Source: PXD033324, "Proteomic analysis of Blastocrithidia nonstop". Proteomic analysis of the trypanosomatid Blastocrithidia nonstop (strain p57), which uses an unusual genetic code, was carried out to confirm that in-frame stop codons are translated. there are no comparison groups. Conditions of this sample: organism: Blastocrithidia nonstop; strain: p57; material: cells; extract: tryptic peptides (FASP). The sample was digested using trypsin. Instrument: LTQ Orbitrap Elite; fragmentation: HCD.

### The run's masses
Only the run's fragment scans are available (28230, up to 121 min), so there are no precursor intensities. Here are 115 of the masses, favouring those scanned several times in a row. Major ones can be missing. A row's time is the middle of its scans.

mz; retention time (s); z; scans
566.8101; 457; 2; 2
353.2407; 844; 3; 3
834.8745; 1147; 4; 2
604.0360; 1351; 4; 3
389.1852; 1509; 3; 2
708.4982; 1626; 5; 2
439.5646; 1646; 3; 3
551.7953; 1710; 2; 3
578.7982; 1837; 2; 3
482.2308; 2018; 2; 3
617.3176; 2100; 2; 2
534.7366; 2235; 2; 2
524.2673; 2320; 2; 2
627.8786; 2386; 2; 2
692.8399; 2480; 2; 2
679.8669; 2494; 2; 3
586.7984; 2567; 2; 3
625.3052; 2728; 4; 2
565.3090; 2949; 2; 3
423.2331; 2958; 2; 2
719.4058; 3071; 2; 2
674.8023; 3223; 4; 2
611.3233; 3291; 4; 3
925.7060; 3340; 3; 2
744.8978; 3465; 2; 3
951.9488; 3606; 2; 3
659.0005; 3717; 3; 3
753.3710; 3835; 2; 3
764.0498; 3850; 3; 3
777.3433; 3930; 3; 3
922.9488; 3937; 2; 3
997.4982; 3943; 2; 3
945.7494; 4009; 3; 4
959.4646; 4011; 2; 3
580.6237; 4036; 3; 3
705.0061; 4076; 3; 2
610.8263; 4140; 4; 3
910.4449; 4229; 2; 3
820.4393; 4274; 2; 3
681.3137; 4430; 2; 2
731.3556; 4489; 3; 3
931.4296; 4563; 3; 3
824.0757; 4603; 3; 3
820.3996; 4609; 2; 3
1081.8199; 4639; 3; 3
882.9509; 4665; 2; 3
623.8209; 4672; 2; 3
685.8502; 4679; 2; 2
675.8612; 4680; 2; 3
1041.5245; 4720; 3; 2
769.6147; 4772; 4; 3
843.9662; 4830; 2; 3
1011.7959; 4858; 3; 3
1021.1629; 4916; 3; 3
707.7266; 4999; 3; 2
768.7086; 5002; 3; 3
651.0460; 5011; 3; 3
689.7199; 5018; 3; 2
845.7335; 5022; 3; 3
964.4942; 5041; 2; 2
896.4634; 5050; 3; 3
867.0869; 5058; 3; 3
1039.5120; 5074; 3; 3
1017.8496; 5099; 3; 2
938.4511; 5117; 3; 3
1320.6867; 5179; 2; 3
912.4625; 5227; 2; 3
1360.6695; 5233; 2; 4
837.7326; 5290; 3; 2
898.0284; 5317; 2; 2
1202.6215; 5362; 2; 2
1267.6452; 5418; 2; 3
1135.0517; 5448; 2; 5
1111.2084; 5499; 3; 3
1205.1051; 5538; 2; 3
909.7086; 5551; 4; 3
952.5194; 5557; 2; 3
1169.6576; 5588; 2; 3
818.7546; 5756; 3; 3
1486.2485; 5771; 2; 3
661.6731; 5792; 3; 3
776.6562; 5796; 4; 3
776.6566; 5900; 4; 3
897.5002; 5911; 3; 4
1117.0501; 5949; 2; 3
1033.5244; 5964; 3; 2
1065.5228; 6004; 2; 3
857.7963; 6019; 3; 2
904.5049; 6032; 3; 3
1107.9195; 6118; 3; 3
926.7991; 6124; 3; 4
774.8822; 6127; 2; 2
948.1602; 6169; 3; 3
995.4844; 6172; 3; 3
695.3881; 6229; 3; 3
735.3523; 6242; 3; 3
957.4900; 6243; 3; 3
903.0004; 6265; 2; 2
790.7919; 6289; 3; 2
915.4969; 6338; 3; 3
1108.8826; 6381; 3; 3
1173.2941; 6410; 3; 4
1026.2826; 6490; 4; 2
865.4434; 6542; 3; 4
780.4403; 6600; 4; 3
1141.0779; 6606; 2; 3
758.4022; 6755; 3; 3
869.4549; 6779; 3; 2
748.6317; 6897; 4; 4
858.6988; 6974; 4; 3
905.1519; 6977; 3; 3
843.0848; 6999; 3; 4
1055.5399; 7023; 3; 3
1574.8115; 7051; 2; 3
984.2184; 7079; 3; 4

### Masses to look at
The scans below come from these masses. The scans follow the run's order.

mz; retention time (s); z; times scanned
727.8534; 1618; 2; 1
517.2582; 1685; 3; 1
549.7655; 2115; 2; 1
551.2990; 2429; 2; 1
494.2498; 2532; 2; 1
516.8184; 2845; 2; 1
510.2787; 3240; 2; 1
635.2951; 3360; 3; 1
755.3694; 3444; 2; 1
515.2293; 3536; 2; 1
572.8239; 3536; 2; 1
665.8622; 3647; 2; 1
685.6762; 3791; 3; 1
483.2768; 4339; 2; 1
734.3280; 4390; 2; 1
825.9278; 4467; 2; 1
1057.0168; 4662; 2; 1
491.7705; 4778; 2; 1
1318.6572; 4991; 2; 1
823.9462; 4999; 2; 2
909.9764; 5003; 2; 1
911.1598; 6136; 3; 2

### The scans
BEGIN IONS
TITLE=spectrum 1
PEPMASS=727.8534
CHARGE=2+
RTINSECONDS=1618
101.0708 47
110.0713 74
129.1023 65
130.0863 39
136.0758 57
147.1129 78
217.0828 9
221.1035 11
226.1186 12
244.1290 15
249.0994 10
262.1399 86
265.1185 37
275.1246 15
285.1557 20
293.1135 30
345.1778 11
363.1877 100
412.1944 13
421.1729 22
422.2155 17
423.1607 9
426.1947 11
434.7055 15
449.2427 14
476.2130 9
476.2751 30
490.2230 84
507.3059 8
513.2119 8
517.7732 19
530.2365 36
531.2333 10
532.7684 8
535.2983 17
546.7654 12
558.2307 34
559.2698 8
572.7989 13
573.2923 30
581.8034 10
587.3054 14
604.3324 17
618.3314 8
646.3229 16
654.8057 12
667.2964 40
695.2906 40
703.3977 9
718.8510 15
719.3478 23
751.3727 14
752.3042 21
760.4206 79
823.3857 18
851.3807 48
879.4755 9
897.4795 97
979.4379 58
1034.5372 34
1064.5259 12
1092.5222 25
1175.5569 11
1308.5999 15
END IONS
Peaks accounted for: y(3) at 363.1877; y(8) at 897.4795; y(2) at 262.1399; b(8) 2+ at 490.2230; y(7) at 760.4206; y(1) at 147.1129; imm(H) at 110.0713; y(1)-H2O at 129.1023; b(8) at 979.4379; imm(Y) at 136.0758; b(7) at 851.3807; imm(Q) at 101.0708; a(5) at 667.2964; b(5) at 695.2906; y(1)-NH3 at 130.0863; a(2) at 265.1185; a(4) at 530.2365; b(4) at 558.2307; y(9) at 1034.5372; b(2) at 293.1135; y(4) at 476.2751; y(10)-NH3 2+ at 573.2923; b(9) at 1092.5222; parent-NH3 2+ at 719.3478; b(3) at 421.1729; b(6) at 752.3042; internal GVQ at 285.1557; y(9) 2+ at 517.7732; a(7) at 823.3857; y(5) at 604.3324; internal HGVQ at 422.2155; y(11) 2+ at 646.3229; b(11) at 1308.5999; parent-H2O 2+ at 718.8510; y(2)-H2O at 244.1290; internal HH at 275.1246; y(8) 2+ at 449.2427; y(5)-NH3 at 587.3054; y(10)-H2O 2+ at 572.7989; b(9) 2+ at 546.7654; b(11) 2+ at 654.8057; a(9) at 1064.5259; b(7) 2+ at 426.1947; y(3)-H2O at 345.1778; b(10)-H2O at 1175.5569; y(10) 2+ at 581.8034; y(8)-H2O at 879.4755; internal TD at 217.0828; y(6) at 703.3977
Leading candidate: YEQHHGVQITDK (very strong, 99%)

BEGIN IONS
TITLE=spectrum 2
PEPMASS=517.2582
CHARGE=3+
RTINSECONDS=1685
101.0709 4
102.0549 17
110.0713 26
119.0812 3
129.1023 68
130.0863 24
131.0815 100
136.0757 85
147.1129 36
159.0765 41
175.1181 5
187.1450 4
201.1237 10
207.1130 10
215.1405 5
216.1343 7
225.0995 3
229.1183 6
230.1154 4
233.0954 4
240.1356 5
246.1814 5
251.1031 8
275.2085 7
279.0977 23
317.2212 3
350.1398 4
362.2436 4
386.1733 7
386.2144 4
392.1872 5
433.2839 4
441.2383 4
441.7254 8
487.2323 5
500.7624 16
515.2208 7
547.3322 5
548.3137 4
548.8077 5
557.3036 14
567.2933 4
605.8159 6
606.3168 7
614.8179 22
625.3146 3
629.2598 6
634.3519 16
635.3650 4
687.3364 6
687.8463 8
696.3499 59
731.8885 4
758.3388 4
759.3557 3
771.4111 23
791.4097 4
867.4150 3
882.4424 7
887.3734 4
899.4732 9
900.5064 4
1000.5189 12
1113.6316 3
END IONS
Peaks accounted for: a(2) at 131.0815; imm(Y) at 136.0757; y(1)-H2O at 129.1023; y(12) 2+ at 696.3499; b(2) at 159.0765; y(1) at 147.1129; imm(H) at 110.0713; y(1)-NH3 at 130.0863; y(7) at 771.4111; internal YD at 279.0977; y(11) 2+ at 614.8179; y(6) at 634.3519; y(9) 2+ at 500.7624; y(10) 2+ at 557.3036; y(9) at 1000.5189; internal DL-CO at 201.1237; y(8) at 899.4732; y(8)-NH3 2+ at 441.7254; internal YD-CO at 251.1031; y(11)-H2O 2+ M+1 at 606.3168; y(8)-NH3 at 882.4424; internal SK at 216.1343; y(2) at 275.2085; internal DL at 229.1183; y(11)-H2O 2+ at 605.8159; internal LT at 215.1405; internal TQ at 230.1154; imm(Q) at 101.0709; internal LT-CO at 187.1450; y(3) at 362.2436; y(8)-H2O 2+ at 441.2383; internal HS at 225.0995
Leading candidate: SAYDLTQHSNASKK (very strong, 99%)

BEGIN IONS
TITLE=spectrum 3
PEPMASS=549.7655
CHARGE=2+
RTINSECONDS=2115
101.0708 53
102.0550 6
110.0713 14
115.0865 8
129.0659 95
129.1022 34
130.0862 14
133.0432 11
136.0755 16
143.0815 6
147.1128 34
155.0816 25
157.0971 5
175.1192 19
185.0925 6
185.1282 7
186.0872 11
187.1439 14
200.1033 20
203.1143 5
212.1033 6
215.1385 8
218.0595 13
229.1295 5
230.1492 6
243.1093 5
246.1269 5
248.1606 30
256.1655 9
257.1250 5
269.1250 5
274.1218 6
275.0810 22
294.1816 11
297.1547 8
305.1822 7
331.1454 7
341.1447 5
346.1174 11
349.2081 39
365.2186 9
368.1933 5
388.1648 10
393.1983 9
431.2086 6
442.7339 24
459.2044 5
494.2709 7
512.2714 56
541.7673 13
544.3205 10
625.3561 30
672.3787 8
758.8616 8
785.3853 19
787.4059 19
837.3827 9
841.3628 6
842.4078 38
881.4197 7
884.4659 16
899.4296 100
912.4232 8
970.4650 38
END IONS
Peaks accounted for: y(8) at 899.4296; b(2) at 129.0659; y(4) at 512.2714; a(2) at 101.0708; y(3) at 349.2081; y(7) at 842.4078; y(9) at 970.4650; y(1)-H2O at 129.1022; y(1) at 147.1128; y(2) at 248.1606; y(5) at 625.3561; internal GGC(cam) at 275.0810; b(3) at 200.1033; y(6) at 785.3853; imm(Y) at 136.0755; y(1)-NH3 at 130.0862; internal GC(cam) at 218.0595; internal AGGC(cam) at 346.1174; internal AGG at 186.0872; imm(C(cam)) at 133.0432; internal GGC(cam)I at 388.1648; y(6) 2+ at 393.1983; internal AA-CO at 115.0865; y(8)-H2O at 881.4197; internal GC(cam)I at 331.1454; y(2)-H2O at 230.1492; internal AA at 143.0815; internal C(cam)I at 274.1218; b(4) at 257.1250; internal C(cam)I-CO at 246.1269; a(4) at 229.1295
Leading candidate: GAAGGC(cam)IYTTK (very strong, 99%)

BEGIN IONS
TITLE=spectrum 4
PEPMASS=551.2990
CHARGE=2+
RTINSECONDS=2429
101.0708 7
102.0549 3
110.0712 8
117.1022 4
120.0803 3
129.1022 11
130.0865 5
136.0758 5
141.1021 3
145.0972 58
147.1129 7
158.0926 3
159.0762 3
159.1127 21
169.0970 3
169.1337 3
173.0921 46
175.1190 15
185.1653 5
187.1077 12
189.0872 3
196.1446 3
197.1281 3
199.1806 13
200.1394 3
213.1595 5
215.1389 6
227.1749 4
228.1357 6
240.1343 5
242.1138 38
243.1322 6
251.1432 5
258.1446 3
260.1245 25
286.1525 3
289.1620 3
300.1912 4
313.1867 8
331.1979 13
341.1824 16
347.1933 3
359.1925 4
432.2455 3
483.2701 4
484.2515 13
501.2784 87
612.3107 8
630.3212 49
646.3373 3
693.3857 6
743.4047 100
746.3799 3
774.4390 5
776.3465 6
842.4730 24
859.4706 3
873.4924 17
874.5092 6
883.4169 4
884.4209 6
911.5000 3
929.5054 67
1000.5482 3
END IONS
Peaks accounted for: y(6) at 743.4047; y(4) at 501.2784; y(8) at 929.5054; a(2) at 145.0972; y(5) at 630.3212; b(2) at 173.0921; b(3)-H2O at 242.1138; b(3) at 260.1245; y(7) at 842.4730; internal SV-CO at 159.1127; b(4)-H2O at 341.1824; y(1) at 175.1190; a(4) at 331.1979; y(4)-NH3 at 484.2515; internal SV at 187.1077; y(5)-H2O at 612.3107; imm(Q) at 101.0708; internal LE at 243.1322; internal LE-CO at 215.1389; internal VL-CO at 185.1653; internal VL at 213.1595; internal ASV-H2O at 240.1343; b(4) at 359.1925; y(4)-H2O at 483.2701; internal SVL at 300.1912; y(2)-NH3 at 286.1525; y(8)-H2O at 911.5000; y(9) at 1000.5482; y(1)-NH3 at 158.0926; internal SV-H2O at 169.0970; internal AS at 159.0762; internal ASV at 258.1446; imm(E) at 102.0549
Leading candidate: TASVLEPTQR (very strong, 99%)

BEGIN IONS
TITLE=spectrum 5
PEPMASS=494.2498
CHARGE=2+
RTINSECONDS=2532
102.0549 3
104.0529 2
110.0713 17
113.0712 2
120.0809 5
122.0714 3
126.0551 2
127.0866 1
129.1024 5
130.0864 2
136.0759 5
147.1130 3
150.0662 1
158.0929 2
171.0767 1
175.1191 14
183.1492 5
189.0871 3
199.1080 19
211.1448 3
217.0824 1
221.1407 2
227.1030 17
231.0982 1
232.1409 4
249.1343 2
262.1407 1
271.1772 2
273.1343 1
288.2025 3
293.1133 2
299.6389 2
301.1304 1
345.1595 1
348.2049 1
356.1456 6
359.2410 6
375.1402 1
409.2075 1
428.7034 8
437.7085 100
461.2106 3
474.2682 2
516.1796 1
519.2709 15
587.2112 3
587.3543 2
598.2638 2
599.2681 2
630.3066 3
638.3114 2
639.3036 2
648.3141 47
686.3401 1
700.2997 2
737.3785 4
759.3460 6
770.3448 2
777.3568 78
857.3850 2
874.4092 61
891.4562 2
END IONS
Peaks accounted for: y(7) 2+ at 437.7085; y(6) at 777.3568; y(7) at 874.4092; y(5) at 648.3141; internal PE-CO at 199.1080; internal PE at 227.1030; y(4) at 519.2709; y(1) at 175.1191; y(7)-H2O 2+ at 428.7034; y(6)-H2O at 759.3460; y(3) at 359.2410; internal PEE at 356.1456; a(2) at 183.1492; y(2) at 288.2025; y(5)-H2O at 630.3066; b(2) at 211.1448; internal PEEC(cam)A at 587.2112; imm(E) at 102.0549; y(7)-NH3 at 857.3850; y(1)-NH3 at 158.0929; y(2)-NH3 at 271.1772; b(6) at 700.2997; internal PEEC(cam) at 516.1796; internal C(cam)AL at 345.1595
Leading candidate: IPEEC(cam)ALR (weak, 50%) or LPEEC(cam)ALR (weak, 50%)

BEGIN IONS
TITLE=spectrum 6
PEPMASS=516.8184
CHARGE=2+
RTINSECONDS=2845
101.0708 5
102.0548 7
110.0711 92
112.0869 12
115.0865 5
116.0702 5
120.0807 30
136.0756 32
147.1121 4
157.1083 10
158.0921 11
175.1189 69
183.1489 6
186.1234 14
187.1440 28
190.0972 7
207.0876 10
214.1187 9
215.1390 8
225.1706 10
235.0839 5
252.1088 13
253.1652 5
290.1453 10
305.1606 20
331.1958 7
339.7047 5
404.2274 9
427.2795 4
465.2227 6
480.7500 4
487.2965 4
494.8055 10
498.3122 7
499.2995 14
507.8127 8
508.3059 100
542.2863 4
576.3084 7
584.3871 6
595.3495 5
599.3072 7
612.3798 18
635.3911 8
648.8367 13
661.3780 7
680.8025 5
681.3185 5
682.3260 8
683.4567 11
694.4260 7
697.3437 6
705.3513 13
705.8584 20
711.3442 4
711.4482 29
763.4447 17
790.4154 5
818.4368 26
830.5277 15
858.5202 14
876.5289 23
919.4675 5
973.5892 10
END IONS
Peaks accounted for: parent-NH3 2+ at 508.3059; y(1) at 175.1189; imm(F) at 120.0807; b(6) at 711.4482; internal TI-CO at 187.1440; y(7) at 876.5289; y(2)-NH3 at 305.1606; b(5) at 612.3798; y(6) at 763.4447; a(7) at 830.5277; b(7) at 858.5202; b(4) at 499.2995; imm(R-NH3) at 112.0869; y(1)-NH3 at 158.0921; a(6) at 683.4567; y(1)-H2O at 157.1083; y(3)-NH3 at 404.2274; internal TI at 215.1390; y(5) at 635.3911; parent-H2O 2+ at 507.8127; b(6)-NH3 at 694.4260; a(5) at 584.3871; b(5)-NH3 at 595.3495; b(2)-NH3 at 253.1652; imm(Q) at 101.0708
Leading candidate: RLQTIVFR (very strong, 99%)

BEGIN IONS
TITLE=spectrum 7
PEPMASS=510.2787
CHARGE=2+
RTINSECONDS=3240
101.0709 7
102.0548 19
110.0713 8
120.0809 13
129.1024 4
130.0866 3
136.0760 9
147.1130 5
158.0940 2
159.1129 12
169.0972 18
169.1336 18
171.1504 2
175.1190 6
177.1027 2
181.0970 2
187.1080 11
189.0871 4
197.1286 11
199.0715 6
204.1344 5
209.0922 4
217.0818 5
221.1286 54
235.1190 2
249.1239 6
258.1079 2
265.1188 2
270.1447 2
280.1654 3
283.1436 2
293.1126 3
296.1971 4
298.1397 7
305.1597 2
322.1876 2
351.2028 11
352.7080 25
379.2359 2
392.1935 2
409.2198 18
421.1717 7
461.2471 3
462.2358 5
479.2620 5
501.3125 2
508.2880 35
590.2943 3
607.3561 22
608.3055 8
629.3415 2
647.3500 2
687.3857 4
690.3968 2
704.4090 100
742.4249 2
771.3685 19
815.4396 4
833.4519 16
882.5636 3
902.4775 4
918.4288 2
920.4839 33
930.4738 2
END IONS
Peaks accounted for: y(6) at 704.4090; y(4) at 508.2880; y(8) at 920.4839; y(6) 2+ at 352.7080; y(5) at 607.3561; imm(E) at 102.0548; y(3) at 409.2198; internal PV-CO at 169.1336; b(2)-H2O at 169.0972; y(7) at 833.4519; imm(F) at 120.0809; a(2) at 159.1129; internal PV at 197.1286; b(2) at 187.1080; b(3)-H2O at 298.1397; internal SE-H2O at 199.0715; y(1) at 175.1190; internal SE at 217.0818; y(6)-NH3 at 687.3857; y(8)-H2O at 902.4775; internal PVV at 296.1971; internal SE-CO at 189.0871; y(7)-H2O at 815.4396; y(3)-NH3 at 392.1935; y(2) at 322.1876; y(2)-NH3 at 305.1597; y(1)-NH3 at 158.0940
Leading candidate: VSEPVVSFR (very strong, 99%)

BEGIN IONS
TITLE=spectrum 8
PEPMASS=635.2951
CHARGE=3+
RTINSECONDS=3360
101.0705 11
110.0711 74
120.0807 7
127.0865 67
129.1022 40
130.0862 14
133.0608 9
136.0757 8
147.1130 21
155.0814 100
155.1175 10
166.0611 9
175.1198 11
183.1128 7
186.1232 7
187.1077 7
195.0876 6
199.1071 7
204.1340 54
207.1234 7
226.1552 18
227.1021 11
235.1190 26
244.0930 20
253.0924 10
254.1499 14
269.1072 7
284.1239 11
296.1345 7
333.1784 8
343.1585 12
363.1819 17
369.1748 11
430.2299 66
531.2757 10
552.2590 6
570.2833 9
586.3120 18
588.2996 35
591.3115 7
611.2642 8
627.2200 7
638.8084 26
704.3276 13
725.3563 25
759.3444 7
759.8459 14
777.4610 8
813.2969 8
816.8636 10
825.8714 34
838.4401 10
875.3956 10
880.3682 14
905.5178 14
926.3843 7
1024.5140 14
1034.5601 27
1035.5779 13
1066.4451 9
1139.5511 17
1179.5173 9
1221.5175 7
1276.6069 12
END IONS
Peaks accounted for: nothing assigned
Leading candidate: no reliable match

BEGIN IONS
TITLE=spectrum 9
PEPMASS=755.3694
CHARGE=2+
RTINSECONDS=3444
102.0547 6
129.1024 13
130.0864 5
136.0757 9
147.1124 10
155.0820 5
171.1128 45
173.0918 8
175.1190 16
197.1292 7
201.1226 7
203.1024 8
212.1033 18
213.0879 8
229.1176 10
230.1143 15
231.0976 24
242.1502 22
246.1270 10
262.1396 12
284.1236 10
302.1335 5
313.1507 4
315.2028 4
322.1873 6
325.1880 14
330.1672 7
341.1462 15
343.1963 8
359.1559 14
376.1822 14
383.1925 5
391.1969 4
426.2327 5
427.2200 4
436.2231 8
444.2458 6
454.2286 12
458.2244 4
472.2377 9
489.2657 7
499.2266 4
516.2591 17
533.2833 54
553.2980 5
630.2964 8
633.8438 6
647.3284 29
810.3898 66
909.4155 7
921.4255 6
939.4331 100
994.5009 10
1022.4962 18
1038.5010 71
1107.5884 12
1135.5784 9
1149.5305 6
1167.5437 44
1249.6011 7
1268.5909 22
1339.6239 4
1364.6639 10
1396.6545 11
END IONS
Peaks accounted for: y(7) at 939.4331; y(8) at 1038.5010; y(6) at 810.3898; y(4) at 533.2833; b(2) at 171.1128; y(9) at 1167.5437; y(5) at 647.3284; internal TE at 231.0976; b(3) at 242.1502; y(10) at 1268.5909; internal NP at 212.1033; y(4)-NH3 at 516.2591; y(1) at 175.1190; internal GAT at 230.1143; internal GATE at 359.1559; b(4)-H2O at 325.1880; b(5)-H2O at 454.2286; y(12) at 1396.6545; internal EV at 229.1176; internal ATE-H2O at 284.1236; b(5) at 472.2377; imm(Y) at 136.0757; y(5)-NH3 at 630.2964; internal AT at 173.0918; internal TE-H2O at 213.0879; b(4) at 343.1963; internal TE-CO at 203.1024; internal EV-CO at 201.1226; internal TEV at 330.1672; a(5) at 444.2458; y(7)-H2O at 921.4255; imm(E) at 102.0547; y(9)-H2O at 1149.5305; y(2) at 322.1873; internal AT-H2O at 155.0820; internal ATE at 302.1335; b(6)-H2O at 553.2980; y(11) at 1339.6239; a(4) at 315.2028
Leading candidate: LGATEVEYNPNFR (very strong, 99%)

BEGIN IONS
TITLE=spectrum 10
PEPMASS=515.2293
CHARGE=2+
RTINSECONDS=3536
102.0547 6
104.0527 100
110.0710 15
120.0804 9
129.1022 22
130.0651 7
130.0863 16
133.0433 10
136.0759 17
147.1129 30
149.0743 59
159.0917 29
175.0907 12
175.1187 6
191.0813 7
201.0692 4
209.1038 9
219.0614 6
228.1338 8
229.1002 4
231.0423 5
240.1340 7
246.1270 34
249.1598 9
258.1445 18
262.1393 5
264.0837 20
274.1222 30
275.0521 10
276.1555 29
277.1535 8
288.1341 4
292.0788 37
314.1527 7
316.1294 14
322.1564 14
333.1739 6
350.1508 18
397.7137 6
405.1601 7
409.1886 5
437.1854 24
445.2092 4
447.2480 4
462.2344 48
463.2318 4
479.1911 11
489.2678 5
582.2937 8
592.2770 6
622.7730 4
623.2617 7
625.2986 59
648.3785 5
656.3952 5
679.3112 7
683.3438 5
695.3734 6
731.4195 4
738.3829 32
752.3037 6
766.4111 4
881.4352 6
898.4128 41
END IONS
Peaks accounted for: imm(M) at 104.0527; y(4) at 625.2986; y(3) at 462.2344; y(6) at 898.4128; b(2) at 292.0788; internal C(cam)I-CO at 246.1270; y(5) at 738.3829; internal C(cam)I at 274.1222; y(1) at 147.1129; y(2) at 276.1555; imm(W) at 159.0917; internal C(cam)IY at 437.1854; y(1)-H2O at 129.1022; a(2) at 264.0837; y(2)-H2O at 258.1445; internal YW at 350.1508; imm(Y) at 136.0759; y(1)-NH3 at 130.0863; internal YW-CO at 322.1564; internal WE at 316.1294; internal YWE at 479.1911; imm(C(cam)) at 133.0433; internal IY-CO at 249.1598; internal IY at 277.1535; b(3) at 405.1601; internal C(cam)IYW at 623.2617; imm(E) at 102.0547; internal IYWE at 592.2770; internal WE-CO at 288.1341; y(3)-NH3 at 445.2092; internal IYW at 463.2318
Leading candidate: MC(cam)IYWEK (very strong, 99%)

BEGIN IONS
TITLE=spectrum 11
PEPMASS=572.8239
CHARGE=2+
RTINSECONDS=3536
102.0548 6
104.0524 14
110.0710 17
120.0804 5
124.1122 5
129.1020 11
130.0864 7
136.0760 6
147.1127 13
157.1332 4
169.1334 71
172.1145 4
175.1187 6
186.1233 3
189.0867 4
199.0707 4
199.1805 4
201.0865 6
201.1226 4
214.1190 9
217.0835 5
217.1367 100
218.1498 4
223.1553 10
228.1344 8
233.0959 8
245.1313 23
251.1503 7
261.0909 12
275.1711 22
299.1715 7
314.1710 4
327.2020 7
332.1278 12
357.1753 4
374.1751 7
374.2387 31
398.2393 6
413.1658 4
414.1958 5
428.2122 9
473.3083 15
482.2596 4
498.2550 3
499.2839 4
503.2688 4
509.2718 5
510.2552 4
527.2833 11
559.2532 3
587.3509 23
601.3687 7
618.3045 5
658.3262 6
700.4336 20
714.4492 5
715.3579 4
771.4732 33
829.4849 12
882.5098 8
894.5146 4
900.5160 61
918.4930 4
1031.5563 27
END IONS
Peaks accounted for: a(2) at 217.1367; y(9) at 900.5160; y(8) at 771.4732; y(4) at 374.2387; y(10) at 1031.5563; y(6) at 587.3509; b(2) at 245.1313; y(3) at 275.1711; y(7) at 700.4336; y(5) at 473.3083; imm(M) at 104.0524; y(1) at 147.1127; internal MEA at 332.1278; internal ME at 261.0909; y(1)-H2O at 129.1020; internal NV at 214.1190; internal EAIN at 428.2122; internal ME-CO at 233.0959; internal IN at 228.1344; y(9)-H2O at 882.5098; b(3) at 374.1751; internal AIN at 299.1715; y(1)-NH3 at 130.0864; internal INV at 327.2020; internal AINV at 398.2393; internal EA at 201.0865; imm(E) at 102.0548; y(2)-NH3 at 201.1226; y(2) at 218.1498; internal EAI at 314.1710; internal NV-CO at 186.1233
Leading candidate: IMEAINVVGAK (very strong, 99%)

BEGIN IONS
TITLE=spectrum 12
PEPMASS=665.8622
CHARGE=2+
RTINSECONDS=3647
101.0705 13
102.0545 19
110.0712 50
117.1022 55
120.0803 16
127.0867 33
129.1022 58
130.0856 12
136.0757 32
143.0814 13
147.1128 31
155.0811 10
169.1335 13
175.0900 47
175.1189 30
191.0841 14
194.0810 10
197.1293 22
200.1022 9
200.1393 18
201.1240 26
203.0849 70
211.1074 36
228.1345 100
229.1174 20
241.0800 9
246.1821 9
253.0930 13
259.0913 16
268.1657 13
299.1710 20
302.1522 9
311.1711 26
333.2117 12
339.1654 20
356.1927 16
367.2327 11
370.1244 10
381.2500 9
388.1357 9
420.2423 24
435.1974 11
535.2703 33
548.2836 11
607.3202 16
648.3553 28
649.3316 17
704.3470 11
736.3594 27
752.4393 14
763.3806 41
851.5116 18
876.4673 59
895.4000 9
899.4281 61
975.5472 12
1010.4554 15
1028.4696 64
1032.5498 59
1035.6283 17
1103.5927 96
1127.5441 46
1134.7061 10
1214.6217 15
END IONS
Peaks accounted for: b(2) at 228.1345; y(11) at 1103.5927; y(8) at 876.4673; y(10) at 1032.5498; y(1)-H2O at 129.1022; y(7) at 763.3806; b(2)-NH3 at 211.1074; y(5) at 535.2703; y(1) at 147.1128; y(6) at 648.3553; y(4) at 420.2423; b(3) at 299.1710; b(4)-NH3 at 339.1654; a(2) at 200.1393; y(12)-H2O 2+ at 607.3202; b(4) at 356.1927; y(12)-NH3 at 1214.6217; imm(Q) at 101.0705; y(3) at 333.2117; y(9) at 975.5472; y(1)-NH3 at 130.0856; y(2) at 246.1821
Leading candidate: VQAGVLDIDSSVK (very strong, 99%)

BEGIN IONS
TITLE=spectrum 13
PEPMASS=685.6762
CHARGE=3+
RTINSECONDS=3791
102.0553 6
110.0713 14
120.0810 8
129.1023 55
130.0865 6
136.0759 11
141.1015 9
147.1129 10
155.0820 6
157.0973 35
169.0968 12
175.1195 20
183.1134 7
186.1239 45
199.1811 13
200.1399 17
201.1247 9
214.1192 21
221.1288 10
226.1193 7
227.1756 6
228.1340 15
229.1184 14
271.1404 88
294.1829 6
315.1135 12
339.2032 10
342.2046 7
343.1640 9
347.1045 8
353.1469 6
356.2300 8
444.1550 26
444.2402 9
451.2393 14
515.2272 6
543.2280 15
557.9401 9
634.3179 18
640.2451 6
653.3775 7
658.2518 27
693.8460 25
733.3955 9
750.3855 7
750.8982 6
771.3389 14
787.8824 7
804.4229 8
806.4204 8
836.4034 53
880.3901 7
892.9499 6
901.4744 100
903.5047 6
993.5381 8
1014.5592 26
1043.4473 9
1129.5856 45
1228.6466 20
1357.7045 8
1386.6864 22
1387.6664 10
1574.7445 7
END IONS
Peaks accounted for: y(8) at 901.4744; b(3) at 271.1404; a(2) at 129.1023; y(15) 2+ at 836.4034; y(10) at 1129.5856; internal VN-CO at 186.1239; b(2) at 157.0973; internal PGC(cam)EVD at 658.2518; internal PGC(cam)E at 444.1550; y(9) at 1014.5592; internal VN at 214.1192; y(11) at 1228.6466; y(1) at 175.1195; y(5) at 634.3179; internal NL-CO at 200.1399; internal NL at 228.1340; internal PGC(cam)EV at 543.2280; y(8) 2+ at 451.2393; internal EV at 229.1184; internal PGC(cam) at 315.1135; internal PA at 169.0968; y(6) at 733.3955; internal PA-CO at 141.1015; internal EV-CO at 201.1247; y(7) at 804.4229; y(12) at 1357.7045; internal GC(cam)E at 347.1045; y(14) 2+ at 787.8824; y(14) at 1574.7445; internal PG at 155.0820; imm(E) at 102.0553; y(16) 2+ at 892.9499
Leading candidate: GVNLPGC(cam)EVDLPAVSEKDR (very strong, 99%)

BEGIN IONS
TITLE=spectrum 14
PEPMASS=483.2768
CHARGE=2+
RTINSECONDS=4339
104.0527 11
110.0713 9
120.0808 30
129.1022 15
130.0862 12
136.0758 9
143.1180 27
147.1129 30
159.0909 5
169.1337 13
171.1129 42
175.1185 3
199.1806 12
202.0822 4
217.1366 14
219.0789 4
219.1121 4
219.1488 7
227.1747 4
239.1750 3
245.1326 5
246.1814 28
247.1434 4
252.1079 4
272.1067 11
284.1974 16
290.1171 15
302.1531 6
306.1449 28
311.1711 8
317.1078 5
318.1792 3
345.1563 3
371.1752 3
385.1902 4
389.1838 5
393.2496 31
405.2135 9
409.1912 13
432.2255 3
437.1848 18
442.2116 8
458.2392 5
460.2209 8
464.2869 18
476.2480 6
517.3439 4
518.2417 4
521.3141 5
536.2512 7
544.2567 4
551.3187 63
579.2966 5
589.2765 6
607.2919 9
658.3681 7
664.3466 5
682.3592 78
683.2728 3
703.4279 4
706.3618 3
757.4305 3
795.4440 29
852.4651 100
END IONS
Peaks accounted for: y(8) at 852.4651; y(6) at 682.3592; y(5) at 551.3187; b(2) at 171.1129; y(3) at 393.2496; y(1) at 147.1129; imm(F) at 120.0808; y(7) at 795.4440; y(2) at 246.1814; internal SAF at 306.1449; a(2) at 143.1180; y(4) at 464.2869; internal MSAF at 437.1848; b(3) at 284.1974; y(1)-H2O at 129.1022; internal MSA at 290.1171; internal LM-CO at 217.1366; y(1)-NH3 at 130.0862; internal MSA-H2O at 272.1067; imm(M) at 104.0527; internal SAFV at 405.2135; internal FV-CO at 219.1488; internal GLM at 302.1531; internal LM at 245.1326; internal GLMS at 389.1838; y(6)-H2O at 664.3466; internal AF at 219.1121; internal MS at 219.0789; internal FV at 247.1434; internal AFV at 318.1792
Leading candidate: LGLMSAFVK (very strong, 99%)

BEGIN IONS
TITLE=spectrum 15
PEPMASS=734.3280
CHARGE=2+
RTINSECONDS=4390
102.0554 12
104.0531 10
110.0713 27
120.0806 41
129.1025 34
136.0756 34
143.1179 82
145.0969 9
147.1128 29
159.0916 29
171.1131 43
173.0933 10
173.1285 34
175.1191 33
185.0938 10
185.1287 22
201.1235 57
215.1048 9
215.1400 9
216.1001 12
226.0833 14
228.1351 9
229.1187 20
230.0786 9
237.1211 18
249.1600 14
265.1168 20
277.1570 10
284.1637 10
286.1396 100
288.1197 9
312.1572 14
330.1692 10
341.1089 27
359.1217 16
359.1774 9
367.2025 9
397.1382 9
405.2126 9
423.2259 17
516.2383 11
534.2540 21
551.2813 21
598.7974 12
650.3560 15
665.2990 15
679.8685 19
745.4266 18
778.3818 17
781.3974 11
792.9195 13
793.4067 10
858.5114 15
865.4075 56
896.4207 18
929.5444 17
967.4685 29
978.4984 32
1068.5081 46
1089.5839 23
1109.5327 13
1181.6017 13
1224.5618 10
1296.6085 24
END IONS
Peaks accounted for: y(7) at 865.4075; y(1) at 175.1191; y(8) at 978.4984; b(3)-H2O at 341.1089; y(4) at 534.2540; y(6) at 778.3818; b(3) at 359.1217; y(5) at 665.2990; b(2)-H2O at 226.0833; y(9) at 1109.5327; a(1) at 102.0554; a(2) at 216.1001; y(4)-H2O at 516.2383; y(10) at 1224.5618; imm(M) at 104.0531; y(3) at 405.2126
Leading candidate: ENDMLSLMETER (very strong, 99%)

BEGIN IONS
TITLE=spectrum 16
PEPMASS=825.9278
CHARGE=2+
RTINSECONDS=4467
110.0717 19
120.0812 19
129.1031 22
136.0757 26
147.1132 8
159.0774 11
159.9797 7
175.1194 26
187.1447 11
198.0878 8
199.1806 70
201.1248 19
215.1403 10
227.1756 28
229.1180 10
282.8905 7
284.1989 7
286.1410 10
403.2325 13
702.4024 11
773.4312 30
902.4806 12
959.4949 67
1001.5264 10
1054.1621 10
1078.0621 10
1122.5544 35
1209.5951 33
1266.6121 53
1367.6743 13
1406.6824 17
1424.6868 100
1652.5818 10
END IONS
Peaks accounted for: y(13) at 1424.6868; a(2) at 199.1806; y(8) at 959.4949; y(11) at 1266.6121; y(9) at 1122.5544; y(10) at 1209.5951; y(6) at 773.4312; b(2) at 227.1756; y(1) at 175.1194; imm(Y) at 136.0757; internal VE-CO at 201.1248; y(13)-H2O at 1406.6824; y(3) at 403.2325; y(12) at 1367.6743; y(7) at 902.4806; y(5) at 702.4024; internal GT at 159.0774; internal VE at 229.1180; b(3) at 284.1989
Leading candidate: LIGTGSYGEAWLVER (very strong, 99%)

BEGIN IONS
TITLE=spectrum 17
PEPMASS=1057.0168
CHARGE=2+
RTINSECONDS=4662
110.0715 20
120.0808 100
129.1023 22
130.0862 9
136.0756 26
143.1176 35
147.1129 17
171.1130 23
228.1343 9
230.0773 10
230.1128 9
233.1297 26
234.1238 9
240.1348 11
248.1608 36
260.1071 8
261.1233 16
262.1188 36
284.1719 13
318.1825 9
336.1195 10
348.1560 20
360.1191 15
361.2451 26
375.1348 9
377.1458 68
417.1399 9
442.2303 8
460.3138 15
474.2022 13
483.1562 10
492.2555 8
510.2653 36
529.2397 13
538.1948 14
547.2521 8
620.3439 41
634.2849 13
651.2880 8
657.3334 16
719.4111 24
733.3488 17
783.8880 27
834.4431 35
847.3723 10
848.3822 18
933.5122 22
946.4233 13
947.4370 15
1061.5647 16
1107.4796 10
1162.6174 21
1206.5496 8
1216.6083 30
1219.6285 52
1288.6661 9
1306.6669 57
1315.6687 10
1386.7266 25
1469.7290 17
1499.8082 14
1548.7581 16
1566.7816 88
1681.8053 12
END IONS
Peaks accounted for: imm(F) at 120.0808; y(14) at 1566.7816; internal FND at 377.1458; y(12) at 1306.6669; y(11) at 1219.6285; y(5) at 620.3439; y(2) at 248.1608; internal FN at 262.1188; a(2) at 143.1176; y(7) at 834.4431; y(14) 2+ at 783.8880; imm(Y) at 136.0756; y(3) at 361.2451; internal PY-CO at 233.1297; y(6) at 719.4111; b(2) at 171.1130; y(1)-H2O at 129.1023; y(8) at 933.5122; y(10) at 1162.6174; internal PYS at 348.1560; y(1) at 147.1129; y(13) at 1469.7290; internal PY at 261.1233; y(14)-H2O at 1548.7581; y(9) at 1061.5647; y(4) at 460.3138; internal FNDP at 474.2022; b(5)-H2O at 529.2397; internal PYSGTQ at 634.2849; y(15) at 1681.8053; internal ND at 230.0773; y(1)-NH3 at 130.0862; y(12)-H2O at 1288.6661; internal QV at 228.1343; internal FN-CO at 234.1238; internal TQ at 230.1128; b(3) at 318.1825; internal DVC(cam) at 375.1348; internal VC(cam) at 260.1071; b(5) at 547.2521; internal QVDV at 442.2303
Leading candidate: GIFNDPYSGTQVDVC(cam)VITK (very strong, 99%)

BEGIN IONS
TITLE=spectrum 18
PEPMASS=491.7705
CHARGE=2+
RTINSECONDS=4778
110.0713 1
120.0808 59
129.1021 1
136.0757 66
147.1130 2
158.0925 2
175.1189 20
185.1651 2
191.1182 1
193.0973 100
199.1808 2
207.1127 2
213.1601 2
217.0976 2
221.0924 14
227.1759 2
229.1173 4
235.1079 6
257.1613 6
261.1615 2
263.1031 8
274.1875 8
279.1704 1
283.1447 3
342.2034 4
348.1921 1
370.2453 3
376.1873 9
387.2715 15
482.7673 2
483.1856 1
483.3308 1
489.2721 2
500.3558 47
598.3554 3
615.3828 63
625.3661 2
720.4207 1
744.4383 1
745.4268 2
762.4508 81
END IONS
Peaks accounted for: a(2) at 193.0973; y(6) at 762.4508; imm(Y) at 136.0757; y(5) at 615.3828; imm(F) at 120.0808; y(4) at 500.3558; y(1) at 175.1189; y(3) at 387.2715; b(2) at 221.0924; internal FDL at 376.1873; internal FD at 263.1031; y(2) at 274.1875; y(2)-NH3 at 257.1613; internal FD-CO at 235.1079; internal DLL at 342.2034; internal DL at 229.1173; y(3)-NH3 at 370.2453; y(5)-NH3 at 598.3554; internal LV at 213.1601; internal LV-CO at 185.1651; parent-H2O 2+ at 482.7673; y(6)-NH3 at 745.4268; y(1)-NH3 at 158.0925; internal FDLL at 489.2721; internal LL at 227.1759; internal LL-CO at 199.1808; y(6)-H2O at 744.4383; b(4) at 483.1856; y(4)-NH3 at 483.3308
Leading candidate: GYFDLLVR (very strong, 99%)

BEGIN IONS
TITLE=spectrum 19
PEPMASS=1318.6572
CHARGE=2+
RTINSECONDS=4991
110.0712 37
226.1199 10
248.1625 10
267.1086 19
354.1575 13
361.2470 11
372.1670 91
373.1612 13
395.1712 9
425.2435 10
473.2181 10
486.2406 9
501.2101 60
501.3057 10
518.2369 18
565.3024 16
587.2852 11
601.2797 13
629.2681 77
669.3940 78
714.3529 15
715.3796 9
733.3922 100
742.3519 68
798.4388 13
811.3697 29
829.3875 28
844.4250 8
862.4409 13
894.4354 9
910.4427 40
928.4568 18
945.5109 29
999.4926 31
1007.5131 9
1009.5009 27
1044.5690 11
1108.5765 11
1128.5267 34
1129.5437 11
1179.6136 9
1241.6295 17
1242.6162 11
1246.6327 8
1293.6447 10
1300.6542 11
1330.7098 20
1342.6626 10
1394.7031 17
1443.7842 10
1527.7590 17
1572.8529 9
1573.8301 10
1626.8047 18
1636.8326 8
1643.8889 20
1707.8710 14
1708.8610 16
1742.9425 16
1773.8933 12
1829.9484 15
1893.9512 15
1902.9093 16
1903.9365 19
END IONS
Peaks accounted for: b(3) at 372.1670; b(5) at 629.2681; b(6) at 742.3519; b(4) at 501.2101; b(8)-H2O at 910.4427; imm(H) at 110.0712; b(10) at 1128.5267; b(9) at 999.4926; b(7)-H2O at 811.3697; b(7) at 829.3875; internal HE at 267.1086; b(8) at 928.4568; b(11) at 1241.6295; y(13) at 1394.7031; y(16) M+1 at 1708.8610; y(18) at 1893.9512; y(16) at 1707.8710; b(3)-H2O at 354.1575; b(21)-NH3 2+ at 1129.5437; y(3) at 361.2470; b(12) at 1342.6626; y(2) at 248.1625; a(4) at 473.2181; internal PAG at 226.1199; y(12) at 1293.6447; internal HEQ at 395.1712; y(11) at 1179.6136; y(15) at 1636.8326
Leading candidate: AYHEQLSVAEITNSVFEPAGMLTK at M+1 (very strong, 98%)

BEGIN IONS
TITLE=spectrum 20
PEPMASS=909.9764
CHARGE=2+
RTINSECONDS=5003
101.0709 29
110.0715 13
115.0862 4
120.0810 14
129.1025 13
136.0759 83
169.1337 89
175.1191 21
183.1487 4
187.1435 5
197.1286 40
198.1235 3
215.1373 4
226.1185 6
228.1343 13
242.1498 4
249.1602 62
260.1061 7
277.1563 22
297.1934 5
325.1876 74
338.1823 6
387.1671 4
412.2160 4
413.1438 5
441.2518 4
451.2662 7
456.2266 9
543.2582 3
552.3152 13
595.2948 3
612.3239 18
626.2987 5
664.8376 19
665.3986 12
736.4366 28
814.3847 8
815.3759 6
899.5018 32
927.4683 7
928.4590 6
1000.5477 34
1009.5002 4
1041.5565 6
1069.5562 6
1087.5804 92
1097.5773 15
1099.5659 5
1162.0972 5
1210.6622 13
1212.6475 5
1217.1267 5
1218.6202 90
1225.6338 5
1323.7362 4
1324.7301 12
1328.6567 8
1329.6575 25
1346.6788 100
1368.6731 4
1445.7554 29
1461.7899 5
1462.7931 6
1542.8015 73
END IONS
Peaks accounted for: y(11) at 1346.6788; y(9) at 1087.5804; y(10) at 1218.6202; internal PV-CO at 169.1337; imm(Y) at 136.0759; internal PVQ at 325.1876; y(13) at 1542.8015; a(2) at 249.1602; internal PV at 197.1286; y(8) at 1000.5477; y(7) at 899.5018; y(12) at 1445.7554; imm(Q) at 101.0709; y(6) at 736.4366; y(11)-NH3 at 1329.6575; b(2) at 277.1563; y(1) at 175.1191; y(11)-H2O 2+ at 664.8376; internal VQ at 228.1343; y(4) at 552.3152; y(5) at 665.3986; internal PVQM at 456.2266; y(11)-H2O at 1328.6567; y(3) at 451.2662; internal QM at 260.1061; y(2) at 338.1823; internal LT-CO at 187.1435; y(7)-H2O 2+ at 441.2518; internal LT at 215.1373; internal PVQMS at 543.2582
Leading candidate: YIPVQMSTYALTLYR (very strong, 99%)

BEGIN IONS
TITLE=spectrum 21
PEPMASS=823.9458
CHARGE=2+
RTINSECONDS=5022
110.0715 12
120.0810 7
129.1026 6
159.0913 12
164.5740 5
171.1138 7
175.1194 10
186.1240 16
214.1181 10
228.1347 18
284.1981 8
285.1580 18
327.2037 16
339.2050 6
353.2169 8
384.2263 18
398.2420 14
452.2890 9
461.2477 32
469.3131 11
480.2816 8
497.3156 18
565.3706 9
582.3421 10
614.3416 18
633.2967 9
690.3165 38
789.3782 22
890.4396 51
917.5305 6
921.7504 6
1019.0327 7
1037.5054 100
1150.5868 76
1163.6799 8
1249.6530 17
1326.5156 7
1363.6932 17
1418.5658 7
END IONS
Peaks accounted for: y(10) at 1037.5054; y(11) at 1150.5868; y(9) at 890.4396; y(7) at 690.3165; y(4) at 461.2477; y(8) at 789.3782; internal NI at 228.1347; b(4) at 384.2263; b(5) at 497.3156; internal VNI at 327.2037; internal VN-CO at 186.1240; a(5) at 469.3131; internal VN at 214.1181; y(1) at 175.1194; y(6) at 633.2967; b(5)-NH3 at 480.2816; imm(F) at 120.0810; b(2) at 171.1138
Leading candidate: LGVNILFTVGGDGTQR (very strong, 99%)

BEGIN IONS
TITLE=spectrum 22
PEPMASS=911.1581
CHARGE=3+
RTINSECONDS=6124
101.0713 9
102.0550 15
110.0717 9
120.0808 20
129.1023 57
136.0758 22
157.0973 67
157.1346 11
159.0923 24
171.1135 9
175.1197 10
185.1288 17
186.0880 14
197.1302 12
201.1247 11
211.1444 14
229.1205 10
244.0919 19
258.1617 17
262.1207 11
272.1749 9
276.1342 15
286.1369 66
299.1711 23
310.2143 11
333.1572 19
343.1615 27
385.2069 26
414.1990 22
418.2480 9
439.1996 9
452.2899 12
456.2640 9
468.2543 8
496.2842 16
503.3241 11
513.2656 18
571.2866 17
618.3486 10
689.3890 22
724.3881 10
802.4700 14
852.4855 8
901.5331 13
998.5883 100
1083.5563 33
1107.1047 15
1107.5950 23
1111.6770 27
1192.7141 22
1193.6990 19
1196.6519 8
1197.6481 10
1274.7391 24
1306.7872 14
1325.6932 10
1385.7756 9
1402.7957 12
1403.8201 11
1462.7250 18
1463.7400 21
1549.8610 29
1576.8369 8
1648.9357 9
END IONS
Peaks accounted for: y(9) at 998.5883; b(2) at 157.0973; b(3) at 286.1369; a(2) at 129.1023; b(10) at 1083.5563; y(13) at 1549.8610; internal VNE at 343.1615; y(10) at 1111.6770; b(4) at 385.2069; imm(W) at 159.0923; y(11) at 1274.7391; internal AVNE at 414.1990; y(6) at 689.3890; imm(Y) at 136.0758; imm(F) at 120.0808; internal NE at 244.0919; internal IA at 185.1288; b(5) at 571.2866; internal FQ at 276.1342; imm(E) at 102.0550; y(7) at 802.4700; internal LP at 211.1444; y(8) at 901.5331; internal PV at 197.1302; y(12) at 1402.7957; internal VE-CO at 201.1247; internal IA-CO at 157.1346; y(4) at 503.3241; internal LPV at 310.2143; y(5) at 618.3486; internal VE at 229.1205; y(14) at 1648.9357; imm(Q) at 101.0713; internal VWVA at 456.2640; internal FQY at 439.1996; y(12)-NH3 at 1385.7756; internal VA at 171.1135
Leading candidate: GVEVWVAVNEVFQYLPVIADIDKK (very strong, 99%)

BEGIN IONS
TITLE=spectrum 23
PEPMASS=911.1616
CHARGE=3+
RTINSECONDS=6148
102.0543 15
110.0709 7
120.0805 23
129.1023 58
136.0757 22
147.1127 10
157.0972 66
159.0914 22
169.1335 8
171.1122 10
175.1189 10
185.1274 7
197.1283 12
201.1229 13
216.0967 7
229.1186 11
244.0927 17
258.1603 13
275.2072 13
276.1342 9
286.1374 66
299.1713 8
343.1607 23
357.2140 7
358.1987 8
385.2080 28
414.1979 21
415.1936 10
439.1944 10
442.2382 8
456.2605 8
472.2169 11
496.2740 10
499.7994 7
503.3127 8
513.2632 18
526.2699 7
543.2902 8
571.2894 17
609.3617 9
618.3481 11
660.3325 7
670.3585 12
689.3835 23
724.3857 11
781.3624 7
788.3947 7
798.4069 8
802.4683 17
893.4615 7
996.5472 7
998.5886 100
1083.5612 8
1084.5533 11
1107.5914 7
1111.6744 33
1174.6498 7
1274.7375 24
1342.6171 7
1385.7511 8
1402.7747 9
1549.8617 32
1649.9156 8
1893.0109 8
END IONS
The same precursor as scan 22 and at about the same time. Shared peaks include scan 22's y(4), y(5), y(6), y(7), y(9), y(10), y(11) and y(13).
Peaks accounted for: y(9) at 998.5886; b(3) at 286.1374; b(2) at 157.0972; a(2) at 129.1023; y(10) at 1111.6744; y(13) at 1549.8617; b(4) at 385.2080; y(11) at 1274.7375; y(6) at 689.3835; imm(F) at 120.0805; internal VNE at 343.1607; imm(Y) at 136.0757; imm(W) at 159.0914; internal AVNE at 414.1979; y(7) at 802.4683; internal NE at 244.0927; b(5) at 571.2894; imm(E) at 102.0543; internal VE-CO at 201.1229; y(2) at 275.2072; internal PV at 197.1283; b(6) at 670.3585; internal VE at 229.1186; y(5) at 618.3481; y(1) at 147.1127; internal VA at 171.1122; internal PVIAD at 496.2740; internal FQY at 439.1944; internal PVIADI at 609.3617; internal FQ at 276.1342; y(4) at 503.3127; internal PV-CO at 169.1335; b(10) at 1083.5612; internal VWVA at 456.2605; y(12)-NH3 at 1385.7511; a(5) at 543.2902; internal IA at 185.1274; y(9) 2+ at 499.7994; a(4) at 357.2140; internal NE-CO at 216.0967
Leading candidate: GVEVWVAVNEVFQYLPVIADIDKK (very strong, 99%)

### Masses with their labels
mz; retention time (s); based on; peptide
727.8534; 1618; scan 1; YEQHHGVQITDK
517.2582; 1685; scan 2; SAYDLTQHSNASKK
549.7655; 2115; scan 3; GAAGGC(cam)IYTTK
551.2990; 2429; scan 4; TASVLEPTQR
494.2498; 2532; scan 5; IPEEC(cam)ALR (I or L uncertain)
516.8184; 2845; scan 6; RLQTIVFR
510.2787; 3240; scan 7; VSEPVVSFR
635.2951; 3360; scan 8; unknown
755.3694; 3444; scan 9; LGATEVEYNPNFR
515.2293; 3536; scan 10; MC(cam)IYWEK
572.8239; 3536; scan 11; IMEAINVVGAK
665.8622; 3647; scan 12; VQAGVLDIDSSVK
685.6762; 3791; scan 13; GVNLPGC(cam)EVDLPAVSEKDR
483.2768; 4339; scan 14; LGLMSAFVK
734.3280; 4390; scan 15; ENDMLSLMETER
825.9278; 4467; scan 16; LIGTGSYGEAWLVER
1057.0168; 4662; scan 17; GIFNDPYSGTQVDVC(cam)VITK
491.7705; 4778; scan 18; GYFDLLVR
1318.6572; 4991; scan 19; AYHEQLSVAEITNSVFEPAGMLTK at M+1
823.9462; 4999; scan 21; LGVNILFTVGGDGTQR
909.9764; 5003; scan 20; YIPVQMSTYALTLYR
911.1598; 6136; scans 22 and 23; GVEVWVAVNEVFQYLPVIADIDKK